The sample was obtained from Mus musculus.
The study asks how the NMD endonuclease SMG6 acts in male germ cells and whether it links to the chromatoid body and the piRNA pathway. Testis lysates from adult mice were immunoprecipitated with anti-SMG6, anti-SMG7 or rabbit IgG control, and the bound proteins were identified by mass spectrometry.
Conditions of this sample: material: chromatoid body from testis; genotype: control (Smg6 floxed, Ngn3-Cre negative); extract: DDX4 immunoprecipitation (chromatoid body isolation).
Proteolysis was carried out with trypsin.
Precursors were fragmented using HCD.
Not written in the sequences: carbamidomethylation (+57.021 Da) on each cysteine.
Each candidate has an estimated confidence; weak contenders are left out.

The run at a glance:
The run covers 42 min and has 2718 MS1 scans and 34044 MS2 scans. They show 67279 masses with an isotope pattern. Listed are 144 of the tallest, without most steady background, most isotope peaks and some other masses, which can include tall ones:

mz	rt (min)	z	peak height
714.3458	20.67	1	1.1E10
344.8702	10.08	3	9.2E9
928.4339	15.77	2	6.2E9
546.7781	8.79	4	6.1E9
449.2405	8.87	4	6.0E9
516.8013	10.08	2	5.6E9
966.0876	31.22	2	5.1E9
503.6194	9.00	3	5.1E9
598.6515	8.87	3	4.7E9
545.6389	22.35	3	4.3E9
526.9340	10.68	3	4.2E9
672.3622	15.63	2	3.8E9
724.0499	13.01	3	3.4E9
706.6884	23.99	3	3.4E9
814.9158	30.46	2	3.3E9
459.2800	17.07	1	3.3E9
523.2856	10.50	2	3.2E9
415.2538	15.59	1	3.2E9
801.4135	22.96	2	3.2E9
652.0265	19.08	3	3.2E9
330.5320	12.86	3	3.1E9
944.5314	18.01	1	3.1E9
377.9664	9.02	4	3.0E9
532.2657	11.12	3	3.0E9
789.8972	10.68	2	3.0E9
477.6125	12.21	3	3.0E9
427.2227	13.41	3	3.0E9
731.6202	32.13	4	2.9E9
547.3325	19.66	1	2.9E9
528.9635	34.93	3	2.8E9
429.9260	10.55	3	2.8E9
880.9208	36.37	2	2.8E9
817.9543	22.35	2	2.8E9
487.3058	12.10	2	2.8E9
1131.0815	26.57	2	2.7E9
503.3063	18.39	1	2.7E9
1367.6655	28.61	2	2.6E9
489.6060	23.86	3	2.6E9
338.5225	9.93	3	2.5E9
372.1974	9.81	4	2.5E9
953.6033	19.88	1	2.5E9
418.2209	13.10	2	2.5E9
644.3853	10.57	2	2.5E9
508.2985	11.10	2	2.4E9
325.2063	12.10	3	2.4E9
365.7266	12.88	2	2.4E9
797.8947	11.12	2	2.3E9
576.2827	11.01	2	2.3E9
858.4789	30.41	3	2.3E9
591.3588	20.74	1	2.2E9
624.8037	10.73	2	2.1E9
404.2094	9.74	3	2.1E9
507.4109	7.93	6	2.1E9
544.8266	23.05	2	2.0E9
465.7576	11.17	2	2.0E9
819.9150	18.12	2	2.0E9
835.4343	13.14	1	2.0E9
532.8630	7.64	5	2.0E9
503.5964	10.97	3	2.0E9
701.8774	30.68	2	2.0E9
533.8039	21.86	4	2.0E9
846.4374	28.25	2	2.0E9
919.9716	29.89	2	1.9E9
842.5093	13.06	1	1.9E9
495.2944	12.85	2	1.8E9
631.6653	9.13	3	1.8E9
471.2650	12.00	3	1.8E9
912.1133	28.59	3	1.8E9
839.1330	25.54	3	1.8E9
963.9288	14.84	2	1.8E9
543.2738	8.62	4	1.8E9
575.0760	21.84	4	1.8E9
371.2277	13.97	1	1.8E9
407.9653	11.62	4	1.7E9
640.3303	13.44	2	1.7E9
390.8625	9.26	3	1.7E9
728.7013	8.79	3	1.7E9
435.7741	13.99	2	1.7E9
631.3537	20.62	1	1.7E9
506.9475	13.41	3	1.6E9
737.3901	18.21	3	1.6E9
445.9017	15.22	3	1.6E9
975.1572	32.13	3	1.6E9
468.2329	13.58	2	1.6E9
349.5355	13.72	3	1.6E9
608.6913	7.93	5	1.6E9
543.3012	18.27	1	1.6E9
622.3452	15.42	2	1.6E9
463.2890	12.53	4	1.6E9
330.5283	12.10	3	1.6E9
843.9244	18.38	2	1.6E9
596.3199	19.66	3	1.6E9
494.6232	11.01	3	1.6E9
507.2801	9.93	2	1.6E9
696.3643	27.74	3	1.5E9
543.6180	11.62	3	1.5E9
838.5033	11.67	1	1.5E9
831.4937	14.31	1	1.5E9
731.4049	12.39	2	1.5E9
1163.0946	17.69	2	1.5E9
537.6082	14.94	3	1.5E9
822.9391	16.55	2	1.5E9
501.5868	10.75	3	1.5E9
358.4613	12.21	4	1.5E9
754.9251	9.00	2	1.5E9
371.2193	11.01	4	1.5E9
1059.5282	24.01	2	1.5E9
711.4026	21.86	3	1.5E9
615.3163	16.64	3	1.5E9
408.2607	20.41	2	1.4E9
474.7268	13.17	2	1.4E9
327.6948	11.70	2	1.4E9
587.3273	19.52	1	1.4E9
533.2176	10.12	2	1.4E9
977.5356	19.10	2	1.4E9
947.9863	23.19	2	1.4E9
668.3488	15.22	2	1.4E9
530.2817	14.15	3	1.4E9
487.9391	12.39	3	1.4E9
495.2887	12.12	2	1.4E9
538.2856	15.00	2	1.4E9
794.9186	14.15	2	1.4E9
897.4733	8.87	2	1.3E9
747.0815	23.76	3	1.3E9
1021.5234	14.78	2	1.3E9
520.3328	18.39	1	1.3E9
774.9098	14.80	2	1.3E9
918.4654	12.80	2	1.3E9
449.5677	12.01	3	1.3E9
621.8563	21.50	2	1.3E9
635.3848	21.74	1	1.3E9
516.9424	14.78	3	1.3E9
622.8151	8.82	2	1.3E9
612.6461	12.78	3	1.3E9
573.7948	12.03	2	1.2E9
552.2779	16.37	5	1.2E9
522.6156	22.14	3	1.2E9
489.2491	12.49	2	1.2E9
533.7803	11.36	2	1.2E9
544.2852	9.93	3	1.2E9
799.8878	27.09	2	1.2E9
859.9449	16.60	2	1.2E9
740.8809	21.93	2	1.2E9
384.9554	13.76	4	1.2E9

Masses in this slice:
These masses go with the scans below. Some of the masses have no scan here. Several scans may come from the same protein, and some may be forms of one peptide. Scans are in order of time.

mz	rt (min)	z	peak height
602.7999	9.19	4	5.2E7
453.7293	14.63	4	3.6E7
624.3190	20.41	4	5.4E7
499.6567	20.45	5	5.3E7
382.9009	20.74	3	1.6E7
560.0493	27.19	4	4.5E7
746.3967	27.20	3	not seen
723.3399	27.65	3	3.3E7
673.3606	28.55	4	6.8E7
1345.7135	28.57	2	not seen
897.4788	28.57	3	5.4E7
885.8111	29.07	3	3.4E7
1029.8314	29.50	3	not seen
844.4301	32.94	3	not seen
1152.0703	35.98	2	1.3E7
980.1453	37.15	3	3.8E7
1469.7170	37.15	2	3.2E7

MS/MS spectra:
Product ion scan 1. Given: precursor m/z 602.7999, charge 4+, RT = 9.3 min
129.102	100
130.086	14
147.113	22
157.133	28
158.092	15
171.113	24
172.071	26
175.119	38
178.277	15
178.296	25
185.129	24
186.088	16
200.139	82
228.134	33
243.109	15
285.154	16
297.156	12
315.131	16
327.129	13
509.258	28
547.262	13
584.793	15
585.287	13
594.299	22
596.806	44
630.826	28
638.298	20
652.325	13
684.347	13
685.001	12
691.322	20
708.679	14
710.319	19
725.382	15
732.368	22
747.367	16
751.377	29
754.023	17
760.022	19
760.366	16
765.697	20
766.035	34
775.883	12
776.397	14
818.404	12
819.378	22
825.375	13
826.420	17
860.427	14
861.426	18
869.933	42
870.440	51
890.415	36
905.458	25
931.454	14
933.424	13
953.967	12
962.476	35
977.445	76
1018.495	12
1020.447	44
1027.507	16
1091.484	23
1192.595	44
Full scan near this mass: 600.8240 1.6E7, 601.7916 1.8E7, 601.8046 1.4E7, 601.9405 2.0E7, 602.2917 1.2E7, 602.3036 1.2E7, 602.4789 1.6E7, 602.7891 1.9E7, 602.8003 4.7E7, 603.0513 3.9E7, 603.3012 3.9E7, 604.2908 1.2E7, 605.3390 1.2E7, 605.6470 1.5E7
Labelled peaks:
- 129.102: y1-H2O
- 130.086: y1-NH3
- 147.113: y1
- 171.113: b2
- 243.109: internal GNA
- 285.154: b3
- 315.131: internal NAE
- 509.258: y5
- 596.806: y11++
- 638.298: y6
- 652.325: y12-H2O++
- 685.001: y19+++
- 708.679: y20+++
- 725.382: y13++
- 751.377: y7
- 765.697: y22+++
- 766.035: y22+++ M+1
- 826.420: y15++
- 861.426: y16-NH3++
- 869.933: y16++
- 870.440: y16++ M+1
- 905.458: y17++
- 953.967: y18-NH3++
- 962.476: y18++
- 1018.495: y19-NH3++
- 1192.595: y11
Best match: IGNAENASTTKEPSEKLESTSSK
Probability: 0.99
Alternatives: none in contention

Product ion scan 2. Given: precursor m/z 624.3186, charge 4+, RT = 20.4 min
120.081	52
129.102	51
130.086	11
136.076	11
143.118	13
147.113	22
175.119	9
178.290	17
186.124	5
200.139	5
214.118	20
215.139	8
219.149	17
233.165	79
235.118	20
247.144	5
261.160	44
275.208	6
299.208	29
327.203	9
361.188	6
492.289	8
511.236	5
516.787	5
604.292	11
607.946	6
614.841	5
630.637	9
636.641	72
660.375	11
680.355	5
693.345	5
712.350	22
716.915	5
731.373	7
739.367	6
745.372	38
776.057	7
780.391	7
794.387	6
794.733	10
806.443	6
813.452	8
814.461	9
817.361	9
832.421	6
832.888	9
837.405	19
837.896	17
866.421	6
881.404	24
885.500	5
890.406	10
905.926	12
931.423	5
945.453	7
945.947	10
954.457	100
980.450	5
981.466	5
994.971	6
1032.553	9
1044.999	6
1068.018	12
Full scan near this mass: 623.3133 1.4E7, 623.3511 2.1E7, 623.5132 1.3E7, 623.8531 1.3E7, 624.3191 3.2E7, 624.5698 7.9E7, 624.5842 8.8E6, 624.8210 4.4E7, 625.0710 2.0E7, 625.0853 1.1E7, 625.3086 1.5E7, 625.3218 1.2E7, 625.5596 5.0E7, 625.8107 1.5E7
Labelled peaks:
- 120.081: imm. F
- 129.102: y1-H2O
- 130.086: y1-NH3
- 136.076: imm. Y
- 147.113: y1
- 214.118: internal VGG
- 219.149: internal FV-CO
- 233.165: a2
- 235.118: internal PH
- 247.144: internal FV
- 261.160: b2
- 275.208: y2
- 327.203: internal VGGI
- 361.188: internal FVGG
- 492.289: y7++
- 604.292: y14+++
- 636.641: y15+++
- 693.345: y17+++
- 712.350: y18+++
- 745.372: y19+++
- 780.391: y12++
- 794.387: y20+++
- 837.405: y13++
- 905.926: y14++
- 945.453: y15-H2O++
- 945.947: y15-NH3++
- 954.457: y15++
- 1068.018: y18++
Best match: IFVGGIPHNCGETELREYFKK
Probability: 0.99
Alternatives: none in contention

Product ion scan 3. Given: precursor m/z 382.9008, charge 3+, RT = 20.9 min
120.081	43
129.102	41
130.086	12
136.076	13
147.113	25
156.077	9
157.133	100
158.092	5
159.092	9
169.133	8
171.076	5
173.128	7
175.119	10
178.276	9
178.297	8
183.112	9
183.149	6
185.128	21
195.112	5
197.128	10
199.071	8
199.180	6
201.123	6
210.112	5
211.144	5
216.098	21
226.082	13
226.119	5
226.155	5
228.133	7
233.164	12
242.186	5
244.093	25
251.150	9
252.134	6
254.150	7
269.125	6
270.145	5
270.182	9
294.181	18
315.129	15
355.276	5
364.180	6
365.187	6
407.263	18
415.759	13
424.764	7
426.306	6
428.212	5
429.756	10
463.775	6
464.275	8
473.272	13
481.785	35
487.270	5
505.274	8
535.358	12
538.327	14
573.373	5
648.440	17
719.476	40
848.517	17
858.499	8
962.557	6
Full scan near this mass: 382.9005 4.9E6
Labelled peaks:
- 120.081: imm. F
- 129.102: y1-H2O
- 130.086: y1-NH3
- 147.113: y1
- 157.133: a2
- 185.128: b2
- 216.098: internal NE-CO
- 226.082: internal NE-H2O
- 228.133: internal LN
- 242.186: internal LK
- 244.093: internal NE
- 294.181: y2
- 315.129: internal NEA
- 407.263: y3
- 415.759: y7-H2O++
- 424.764: y7++
- 426.306: internal ALKL
- 428.212: b4
- 473.272: y8-NH3++
- 481.785: y8++
- 535.358: y4
- 538.327: y9++
- 648.440: y5
- 719.476: y6
- 848.517: y7
- 962.557: y8
Best match: ALNEALKLFK
Probability: 0.99
Alternatives: none in contention

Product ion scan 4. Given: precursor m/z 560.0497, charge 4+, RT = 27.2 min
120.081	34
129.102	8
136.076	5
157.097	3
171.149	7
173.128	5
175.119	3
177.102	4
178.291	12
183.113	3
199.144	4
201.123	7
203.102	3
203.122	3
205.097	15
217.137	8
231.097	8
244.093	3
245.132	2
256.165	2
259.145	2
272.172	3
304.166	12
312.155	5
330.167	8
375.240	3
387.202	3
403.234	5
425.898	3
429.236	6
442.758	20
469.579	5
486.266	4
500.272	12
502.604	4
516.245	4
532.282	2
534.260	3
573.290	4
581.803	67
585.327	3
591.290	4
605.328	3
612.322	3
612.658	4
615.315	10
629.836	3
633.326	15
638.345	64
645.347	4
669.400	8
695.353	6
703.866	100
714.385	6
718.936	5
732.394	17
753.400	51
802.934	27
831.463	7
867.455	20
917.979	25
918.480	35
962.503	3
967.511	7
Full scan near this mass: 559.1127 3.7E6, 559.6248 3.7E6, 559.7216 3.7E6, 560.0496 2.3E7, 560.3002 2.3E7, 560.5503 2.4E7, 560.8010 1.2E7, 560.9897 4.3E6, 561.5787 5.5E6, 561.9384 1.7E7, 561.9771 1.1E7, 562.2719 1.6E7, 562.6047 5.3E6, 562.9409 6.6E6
Labelled peaks:
- 120.081: imm. F
- 129.102: internal GV-CO
- 136.076: imm. Y
- 157.097: internal GV
- 171.149: internal VV-CO
- 173.128: internal VT-CO
- 175.119: y1
- 177.102: a2
- 183.113: internal VT-H2O
- 199.144: internal VV
- 201.123: internal VT
- 203.102: internal TE-CO
- 205.097: b2
- 217.137: internal MI-CO
- 231.097: internal TE
- 245.132: internal MI
- 256.165: internal GVV
- 272.172: y2
- 304.166: b3
- 312.155: internal VTE-H2O
- 330.167: internal VTE
- 375.240: a4
- 403.234: b4
- 425.898: y10+++
- 429.236: internal VVTE
- 442.758: y7++
- 469.579: y11+++
- 500.272: y8++
- 502.604: y12+++
- 573.290: y9-NH3++
- 581.803: y9++
- 605.328: a6
- 612.322: y15+++
- 612.658: y15+++ M+1
- 615.315: b6-H2O
- 629.836: y10-NH3++
- 633.326: b6
- 638.345: y10++
- 645.347: y16+++
- 695.353: y11-NH3++
- 703.866: y11++
- 714.385: b7-H2O
- 732.394: b7
- 753.400: y12++
- 802.934: y13++
- 831.463: b8
- 867.455: y14++
- 917.979: y15++
- 918.480: y15++ M+1
- 962.503: b9
- 967.511: y16++
Best match: FGVVTEVVMIYDAEKQRPR
Probability: 0.99
Alternatives: none in contention

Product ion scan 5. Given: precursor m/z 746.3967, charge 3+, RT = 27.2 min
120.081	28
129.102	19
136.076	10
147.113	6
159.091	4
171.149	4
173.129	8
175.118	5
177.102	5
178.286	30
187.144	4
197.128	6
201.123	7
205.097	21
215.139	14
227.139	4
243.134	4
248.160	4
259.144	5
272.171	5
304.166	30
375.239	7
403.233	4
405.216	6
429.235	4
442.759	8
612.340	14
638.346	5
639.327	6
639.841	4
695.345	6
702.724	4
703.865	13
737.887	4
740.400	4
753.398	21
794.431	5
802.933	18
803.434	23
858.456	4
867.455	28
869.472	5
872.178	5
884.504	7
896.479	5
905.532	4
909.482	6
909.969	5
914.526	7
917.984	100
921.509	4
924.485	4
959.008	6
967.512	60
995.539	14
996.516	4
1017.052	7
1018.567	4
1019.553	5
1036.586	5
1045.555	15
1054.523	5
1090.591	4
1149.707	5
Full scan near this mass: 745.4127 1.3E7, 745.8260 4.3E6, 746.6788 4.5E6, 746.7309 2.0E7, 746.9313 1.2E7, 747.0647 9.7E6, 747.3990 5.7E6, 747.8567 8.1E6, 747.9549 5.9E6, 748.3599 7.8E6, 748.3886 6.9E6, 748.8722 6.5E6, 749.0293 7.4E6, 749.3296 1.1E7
The same neutral mass as scan 4, at another charge and at about the same time. The peaks in common include that scan's y7++, y10++, y11++, y12++, y13++, y14++, y15++ and y16++.
Labelled peaks:
- 120.081: imm. F
- 136.076: imm. Y
- 173.129: internal VT-CO
- 175.118: y1
- 177.102: a2
- 201.123: internal VT
- 205.097: b2
- 272.171: y2
- 304.166: b3
- 375.239: a4
- 403.233: b4
- 429.235: internal VVTE
- 442.759: y7++
- 638.346: y10++
- 695.345: y11-NH3++
- 703.865: y11++
- 740.400: precursor-H2O+++
- 753.398: y12++
- 802.933: y13++
- 803.434: y13++ M+1
- 858.456: y14-H2O++
- 867.455: y14++
- 884.504: y7
- 917.984: y15++
- 959.008: y16-NH3++
- 967.512: y16++
- 1017.052: y17++
- 1045.555: y18++
Best match: FGVVTEVVMIYDAEKQRPR
Probability: 0.99
Alternatives: none in contention

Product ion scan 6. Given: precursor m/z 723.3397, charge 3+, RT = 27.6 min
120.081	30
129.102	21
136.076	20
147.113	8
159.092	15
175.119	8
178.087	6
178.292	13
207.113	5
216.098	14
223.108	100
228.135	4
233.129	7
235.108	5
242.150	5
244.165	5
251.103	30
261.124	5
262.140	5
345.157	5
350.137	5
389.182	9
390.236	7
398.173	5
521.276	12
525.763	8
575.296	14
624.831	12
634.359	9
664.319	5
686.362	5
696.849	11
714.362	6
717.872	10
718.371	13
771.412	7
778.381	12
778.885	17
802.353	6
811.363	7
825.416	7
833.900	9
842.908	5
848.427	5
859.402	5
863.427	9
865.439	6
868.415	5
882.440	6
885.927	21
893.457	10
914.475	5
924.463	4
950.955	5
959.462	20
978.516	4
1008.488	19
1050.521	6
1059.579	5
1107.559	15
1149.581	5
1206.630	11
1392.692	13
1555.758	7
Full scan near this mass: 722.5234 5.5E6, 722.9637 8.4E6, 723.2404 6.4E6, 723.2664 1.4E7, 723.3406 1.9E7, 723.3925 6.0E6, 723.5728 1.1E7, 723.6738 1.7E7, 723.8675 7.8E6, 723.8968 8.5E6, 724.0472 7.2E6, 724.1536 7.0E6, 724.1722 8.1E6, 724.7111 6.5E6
Labelled peaks:
- 120.081: imm. F
- 129.102: y1-H2O
- 136.076: imm. Y
- 147.113: y1
- 207.113: internal FS-CO
- 216.098: internal SQ
- 223.108: a2
- 235.108: internal FS
- 251.103: b2
- 262.140: y2
- 350.137: internal YGE
- 390.236: y3
- 398.173: b3
- 521.276: y4
- 634.359: y5
- 696.849: y12++
- 778.381: y13++
- 778.885: y13++ M+1
- 833.900: y14-NH3++
- 885.927: y15++
- 893.457: y7
- 950.955: y16-NH3++
- 959.462: y16++
- 1008.488: y8
- 1107.559: y9
- 1206.630: y10
- 1392.692: y12
- 1555.758: y13
Best match: SYFSQYGEVVDCVIMKDK
Probability: 0.99
Alternatives: none in contention

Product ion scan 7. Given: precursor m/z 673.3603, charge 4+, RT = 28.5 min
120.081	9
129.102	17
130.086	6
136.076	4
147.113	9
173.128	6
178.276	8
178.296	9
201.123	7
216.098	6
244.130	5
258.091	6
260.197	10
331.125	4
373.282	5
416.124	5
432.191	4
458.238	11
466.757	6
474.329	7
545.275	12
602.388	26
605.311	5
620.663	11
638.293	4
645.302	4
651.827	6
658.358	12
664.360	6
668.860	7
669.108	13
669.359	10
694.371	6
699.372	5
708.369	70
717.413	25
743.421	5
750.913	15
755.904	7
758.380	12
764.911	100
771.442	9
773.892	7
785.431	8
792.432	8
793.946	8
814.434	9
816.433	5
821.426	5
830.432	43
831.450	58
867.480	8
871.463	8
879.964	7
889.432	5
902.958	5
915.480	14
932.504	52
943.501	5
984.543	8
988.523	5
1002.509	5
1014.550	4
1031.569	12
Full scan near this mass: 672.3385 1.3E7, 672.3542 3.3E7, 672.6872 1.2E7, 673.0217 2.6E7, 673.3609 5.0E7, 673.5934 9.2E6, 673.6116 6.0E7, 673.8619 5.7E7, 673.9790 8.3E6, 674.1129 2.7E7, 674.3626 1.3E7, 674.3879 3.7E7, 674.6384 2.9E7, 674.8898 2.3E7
Labelled peaks:
- 129.102: y1-H2O
- 130.086: y1-NH3
- 147.113: y1
- 173.128: internal LS-CO
- 201.123: internal LS
- 216.098: internal TN
- 244.130: internal DK
- 260.197: y2
- 331.125: internal TND
- 373.282: y3
- 432.191: b4
- 458.238: y9-NH3++
- 466.757: y9++
- 474.329: y4
- 545.275: b5
- 602.388: y6
- 620.663: b18+++
- 658.358: b6
- 668.860: precursor-H2O++++
- 669.108: precursor-NH3++++
- 669.359: precursor-NH3++++ M+1
- 708.369: b14++
- 717.413: y7
- 755.904: b15-H2O++
- 764.911: b15++
- 771.442: b7
- 814.434: y8-NH3
- 821.426: b16-H2O++
- 830.432: b16++
- 831.450: y8
- 879.964: b17++
- 915.480: y9-NH3
- 932.504: y9
- 1014.550: y10-NH3
- 1031.569: y10
Best match: GMDKILLSSGRDAALMVTNDGATILK
Probability: 0.99
Alternatives: none in contention

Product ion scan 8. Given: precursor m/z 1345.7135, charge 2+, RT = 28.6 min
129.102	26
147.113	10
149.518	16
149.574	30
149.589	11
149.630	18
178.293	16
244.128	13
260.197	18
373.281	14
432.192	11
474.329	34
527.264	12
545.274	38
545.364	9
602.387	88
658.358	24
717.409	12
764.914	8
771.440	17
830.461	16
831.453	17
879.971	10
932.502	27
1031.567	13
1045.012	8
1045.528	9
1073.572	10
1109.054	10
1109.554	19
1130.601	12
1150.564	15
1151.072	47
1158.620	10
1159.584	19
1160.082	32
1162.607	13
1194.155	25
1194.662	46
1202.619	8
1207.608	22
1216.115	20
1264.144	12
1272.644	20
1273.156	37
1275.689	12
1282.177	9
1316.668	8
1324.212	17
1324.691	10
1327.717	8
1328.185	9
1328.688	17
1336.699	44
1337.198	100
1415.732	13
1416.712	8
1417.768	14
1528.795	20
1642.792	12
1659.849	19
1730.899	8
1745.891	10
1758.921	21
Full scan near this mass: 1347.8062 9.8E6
Same neutral mass as scan 7, in a different charge state and at about the same time. Shared peaks include that scan's y2, y3, y4, y6, y7, y8, y9 and y10.
Labelled peaks:
- 129.102: y1-H2O
- 147.113: y1
- 244.128: internal DK
- 260.197: y2
- 373.281: y3
- 432.192: b4
- 474.329: y4
- 527.264: b5-H2O
- 545.274: b5
- 545.364: y5
- 602.387: y6
- 658.358: b6
- 717.409: y7
- 764.914: b15++
- 771.440: b7
- 831.453: y8
- 879.971: b17++
- 932.502: y9
- 1031.567: y10
- 1045.012: b20++
- 1073.572: y21++
- 1109.054: b22++
- 1109.554: b22++ M+1
- 1150.564: b23-H2O++
- 1151.072: b23-NH3++
- 1158.620: b11
- 1159.584: b23++
- 1160.082: b23++ M+1
- 1162.607: y11
- 1194.155: y23++
- 1194.662: y23++ M+1
- 1207.608: b24-NH3++
- 1216.115: b24++
- 1264.144: b25-NH3++
- 1272.644: b25++
- 1273.156: b25++ M+1
- 1275.689: y12
- 1336.699: precursor-H2O++
- 1337.198: precursor-NH3++
- 1415.732: b14
- 1417.768: y14
- 1528.795: b15
- 1659.849: b16
- 1745.891: y17
- 1758.921: b17
Best match: GMDKILLSSGRDAALMVTNDGATILK
Probability: 0.99
Alternatives: none in contention

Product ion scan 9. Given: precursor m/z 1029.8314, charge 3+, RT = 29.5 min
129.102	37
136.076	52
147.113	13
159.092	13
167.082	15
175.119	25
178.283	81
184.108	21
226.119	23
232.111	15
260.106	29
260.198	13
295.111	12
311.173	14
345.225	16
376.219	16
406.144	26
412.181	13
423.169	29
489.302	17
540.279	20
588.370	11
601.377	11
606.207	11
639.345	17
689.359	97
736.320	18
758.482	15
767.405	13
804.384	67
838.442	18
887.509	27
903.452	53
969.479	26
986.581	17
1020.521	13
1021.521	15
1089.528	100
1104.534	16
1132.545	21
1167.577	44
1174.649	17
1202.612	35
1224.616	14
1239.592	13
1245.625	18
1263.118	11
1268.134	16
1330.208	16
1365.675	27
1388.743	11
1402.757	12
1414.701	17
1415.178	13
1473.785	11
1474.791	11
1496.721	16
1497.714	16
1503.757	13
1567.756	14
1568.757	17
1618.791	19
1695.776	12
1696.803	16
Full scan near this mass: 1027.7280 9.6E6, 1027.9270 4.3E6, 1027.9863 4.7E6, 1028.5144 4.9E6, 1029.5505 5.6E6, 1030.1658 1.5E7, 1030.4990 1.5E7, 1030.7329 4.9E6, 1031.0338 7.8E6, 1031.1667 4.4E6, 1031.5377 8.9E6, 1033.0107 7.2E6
Labelled peaks:
- 136.076: imm. Y
- 159.092: imm. W
- 175.119: y1
- 226.119: internal PQ
- 232.111: a2
- 260.106: b2
- 295.111: internal MY
- 345.225: y3
- 406.144: b3-NH3
- 412.181: internal PQGE
- 423.169: b3
- 540.279: internal PQGEK
- 639.345: internal PQGEKV
- 689.359: y7
- 736.320: b6-H2O
- 804.384: y8
- 903.452: y9
- 1089.528: y10
- 1167.577: y21++
- 1202.612: y11
- 1365.675: y12
- 1414.701: y25++
- 1496.721: y13
- 1497.714: y13 M+1
- 1567.756: y14
- 1568.757: y14 M+1
Best match: QMYMSLPQGEKVQAMYIWVDGTGEGLR
Probability: 0.99
Alternatives: none in contention
Another precursor seems to contribute: LGGTIDDCELVEGLVLTQK/2 at m/z 1030.53, with y1 147.113, y3 376.219, y4 489.302, y5 588.370, y7 758.482, y9 986.581, y12 1388.743, y14 1618.791

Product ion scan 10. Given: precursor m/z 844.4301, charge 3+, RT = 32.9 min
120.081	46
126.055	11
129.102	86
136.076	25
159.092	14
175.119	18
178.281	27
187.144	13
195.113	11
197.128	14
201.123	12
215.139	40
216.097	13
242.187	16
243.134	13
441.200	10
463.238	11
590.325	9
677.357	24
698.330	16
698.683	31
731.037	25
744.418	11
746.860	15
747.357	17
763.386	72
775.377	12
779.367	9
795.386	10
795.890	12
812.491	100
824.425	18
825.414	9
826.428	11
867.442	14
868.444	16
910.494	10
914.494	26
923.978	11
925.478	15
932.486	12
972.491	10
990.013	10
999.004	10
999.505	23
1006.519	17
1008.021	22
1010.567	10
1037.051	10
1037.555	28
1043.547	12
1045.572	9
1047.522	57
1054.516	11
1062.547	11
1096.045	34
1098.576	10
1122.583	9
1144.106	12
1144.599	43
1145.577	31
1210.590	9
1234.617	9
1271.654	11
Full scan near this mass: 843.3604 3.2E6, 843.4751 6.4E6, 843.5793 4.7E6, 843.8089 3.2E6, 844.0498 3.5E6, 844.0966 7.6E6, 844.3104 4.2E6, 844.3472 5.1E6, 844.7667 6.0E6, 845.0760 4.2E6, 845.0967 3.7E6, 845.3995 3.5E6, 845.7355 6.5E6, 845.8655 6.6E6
Labelled peaks:
- 120.081: imm. F
- 175.119: y1
- 215.139: a2
- 243.134: b2
- 463.238: y8++
- 590.325: y5
- 677.357: y6
- 731.037: y19+++
- 763.386: y20+++
- 824.425: y7
- 925.478: y8
- 999.004: y17++
- 999.505: y17++ M+1
- 1047.522: y18++
- 1054.516: y9
- 1096.045: y19++
Best match: ELPPPPLELFDLDETFSSEKAR isolated at M+1
Probability: 0.99
Alternatives: none in contention

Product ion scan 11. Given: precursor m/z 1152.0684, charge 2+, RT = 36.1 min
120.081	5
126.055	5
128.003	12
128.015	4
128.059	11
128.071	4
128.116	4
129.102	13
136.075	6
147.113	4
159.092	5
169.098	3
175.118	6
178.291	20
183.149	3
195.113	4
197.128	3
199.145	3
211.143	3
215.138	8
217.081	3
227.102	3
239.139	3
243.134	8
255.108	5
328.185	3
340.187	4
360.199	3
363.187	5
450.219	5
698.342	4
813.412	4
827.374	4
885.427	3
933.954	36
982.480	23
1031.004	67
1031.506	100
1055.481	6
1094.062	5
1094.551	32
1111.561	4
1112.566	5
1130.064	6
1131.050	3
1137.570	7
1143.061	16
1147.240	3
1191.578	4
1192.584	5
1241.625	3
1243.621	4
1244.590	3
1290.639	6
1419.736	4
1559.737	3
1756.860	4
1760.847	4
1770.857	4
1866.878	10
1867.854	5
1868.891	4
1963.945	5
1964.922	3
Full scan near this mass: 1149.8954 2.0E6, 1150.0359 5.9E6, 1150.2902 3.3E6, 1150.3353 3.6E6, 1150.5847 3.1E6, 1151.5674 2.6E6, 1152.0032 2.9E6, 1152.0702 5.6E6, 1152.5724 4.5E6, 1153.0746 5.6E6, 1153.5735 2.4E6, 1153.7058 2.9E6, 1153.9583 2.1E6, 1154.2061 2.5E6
Labelled peaks:
- 120.081: imm. F
- 129.102: y1-H2O
- 147.113: y1
- 215.138: a2
- 243.134: b2
- 340.187: b3
- 363.187: y3
- 450.219: y4
- 698.342: y6
- 827.374: y7
- 885.427: y15++
- 933.954: y16++
- 982.480: y17++
- 1031.004: y18++
- 1031.506: y18++ M+1
- 1055.481: y9
- 1143.061: precursor-H2O++
- 1866.878: y16
- 1963.945: y17
Best match: ELPPPPLELFDLDETFSSEK
Probability: 0.99
Alternatives: none in contention

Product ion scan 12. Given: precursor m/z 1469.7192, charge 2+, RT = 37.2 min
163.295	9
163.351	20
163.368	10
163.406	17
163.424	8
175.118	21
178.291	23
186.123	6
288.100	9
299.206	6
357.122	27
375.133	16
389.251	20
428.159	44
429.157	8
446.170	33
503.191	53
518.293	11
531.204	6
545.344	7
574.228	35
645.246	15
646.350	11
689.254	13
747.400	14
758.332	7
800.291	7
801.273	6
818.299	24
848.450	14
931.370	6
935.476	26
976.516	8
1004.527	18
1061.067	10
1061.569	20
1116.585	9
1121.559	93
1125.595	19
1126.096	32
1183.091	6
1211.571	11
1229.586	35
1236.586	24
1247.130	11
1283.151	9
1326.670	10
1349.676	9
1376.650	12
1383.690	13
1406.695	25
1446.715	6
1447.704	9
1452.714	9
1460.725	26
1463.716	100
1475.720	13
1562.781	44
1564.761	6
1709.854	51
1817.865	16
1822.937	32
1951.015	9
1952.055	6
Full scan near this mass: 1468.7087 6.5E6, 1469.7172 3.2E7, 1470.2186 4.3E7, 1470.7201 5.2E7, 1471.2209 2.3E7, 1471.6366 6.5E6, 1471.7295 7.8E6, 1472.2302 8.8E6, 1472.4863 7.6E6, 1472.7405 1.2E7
Labelled peaks:
- 175.118: y1
- 186.123: internal GK
- 288.100: b2
- 299.206: internal IGK
- 357.122: b3-H2O
- 375.133: b3
- 389.251: y3
- 428.159: b4-H2O
- 446.170: b4
- 503.191: b5
- 518.293: y4
- 574.228: b6
- 646.350: y5
- 689.254: b7
- 747.400: y6
- 800.291: b8-H2O
- 801.273: b8-NH3
- 818.299: b8
- 848.450: y7
- 931.370: b9
- 935.476: y8
- 1004.527: y18++
- 1061.067: y19++
- 1061.569: y19++ M+1
- 1116.585: y20-H2O++
- 1121.559: y9
- 1125.595: y20++
- 1126.096: y20++ M+1
- 1183.091: y21++
- 1211.571: b12-H2O
- 1229.586: b12
- 1236.586: y10
- 1247.130: y23++
- 1349.676: y11
- 1376.650: b13
- 1406.695: y12
- 1460.725: precursor-H2O++
- 1463.716: y13
- 1475.720: b14
- 1562.781: y14
- 1709.854: y15
- 1817.865: b18
- 1822.937: y16
- 1951.015: y17
Best match: (ac)-MNSAGADEIGKLFVGGLDWSTTQETLR
Probability: 0.99
Alternatives: none in contention

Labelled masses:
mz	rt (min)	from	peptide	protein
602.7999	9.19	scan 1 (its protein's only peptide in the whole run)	IGNAENASTTKEPSEKLESTSSK	Rbbp6 (rests on one peptide)
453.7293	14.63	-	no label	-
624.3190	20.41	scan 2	IFVGGIPHNCGETELREYFKK	Dazap1
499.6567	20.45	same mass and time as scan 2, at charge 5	IFVGGIPHNCGETELREYFKK	Dazap1
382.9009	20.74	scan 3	ALNEALKLFK	Aars1
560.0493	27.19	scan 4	FGVVTEVVMIYDAEKQRPR	Dazap1
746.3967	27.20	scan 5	FGVVTEVVMIYDAEKQRPR	Dazap1
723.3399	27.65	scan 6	SYFSQYGEVVDCVIMKDK	Dazap1
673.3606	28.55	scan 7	GMDKILLSSGRDAALMVTNDGATILK	Cct2
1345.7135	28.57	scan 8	GMDKILLSSGRDAALMVTNDGATILK	Cct2
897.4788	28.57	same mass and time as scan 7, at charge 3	GMDKILLSSGRDAALMVTNDGATILK	Cct2
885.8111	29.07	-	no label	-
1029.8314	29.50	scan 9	QMYMSLPQGEKVQAMYIWVDGTGEGLR	Glul
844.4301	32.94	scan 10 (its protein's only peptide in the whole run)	ELPPPPLELFDLDETFSSEKAR isolated at M+1	Ift52 (rests on one peptide)
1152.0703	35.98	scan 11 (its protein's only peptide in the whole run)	ELPPPPLELFDLDETFSSEK	Ift52 (rests on one peptide)
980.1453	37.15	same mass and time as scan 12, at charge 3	(ac)-MNSAGADEIGKLFVGGLDWSTTQETLR	Dazap1
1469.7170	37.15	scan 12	(ac)-MNSAGADEIGKLFVGGLDWSTTQETLR	Dazap1

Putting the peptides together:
- Scans 2, 4, 5, 6 and 12: 4 peptides of DAZ-associated protein 1 (Dazap1, Q9JII5). These scans cover residues 1-45 and 115-154 of its 406 residues.
- Scans 10 and 11: 2 peptides of Intraflagellar transport protein 52 homolog (Ift52, Q62559). These scans cover residues 346-367 of its 426 residues.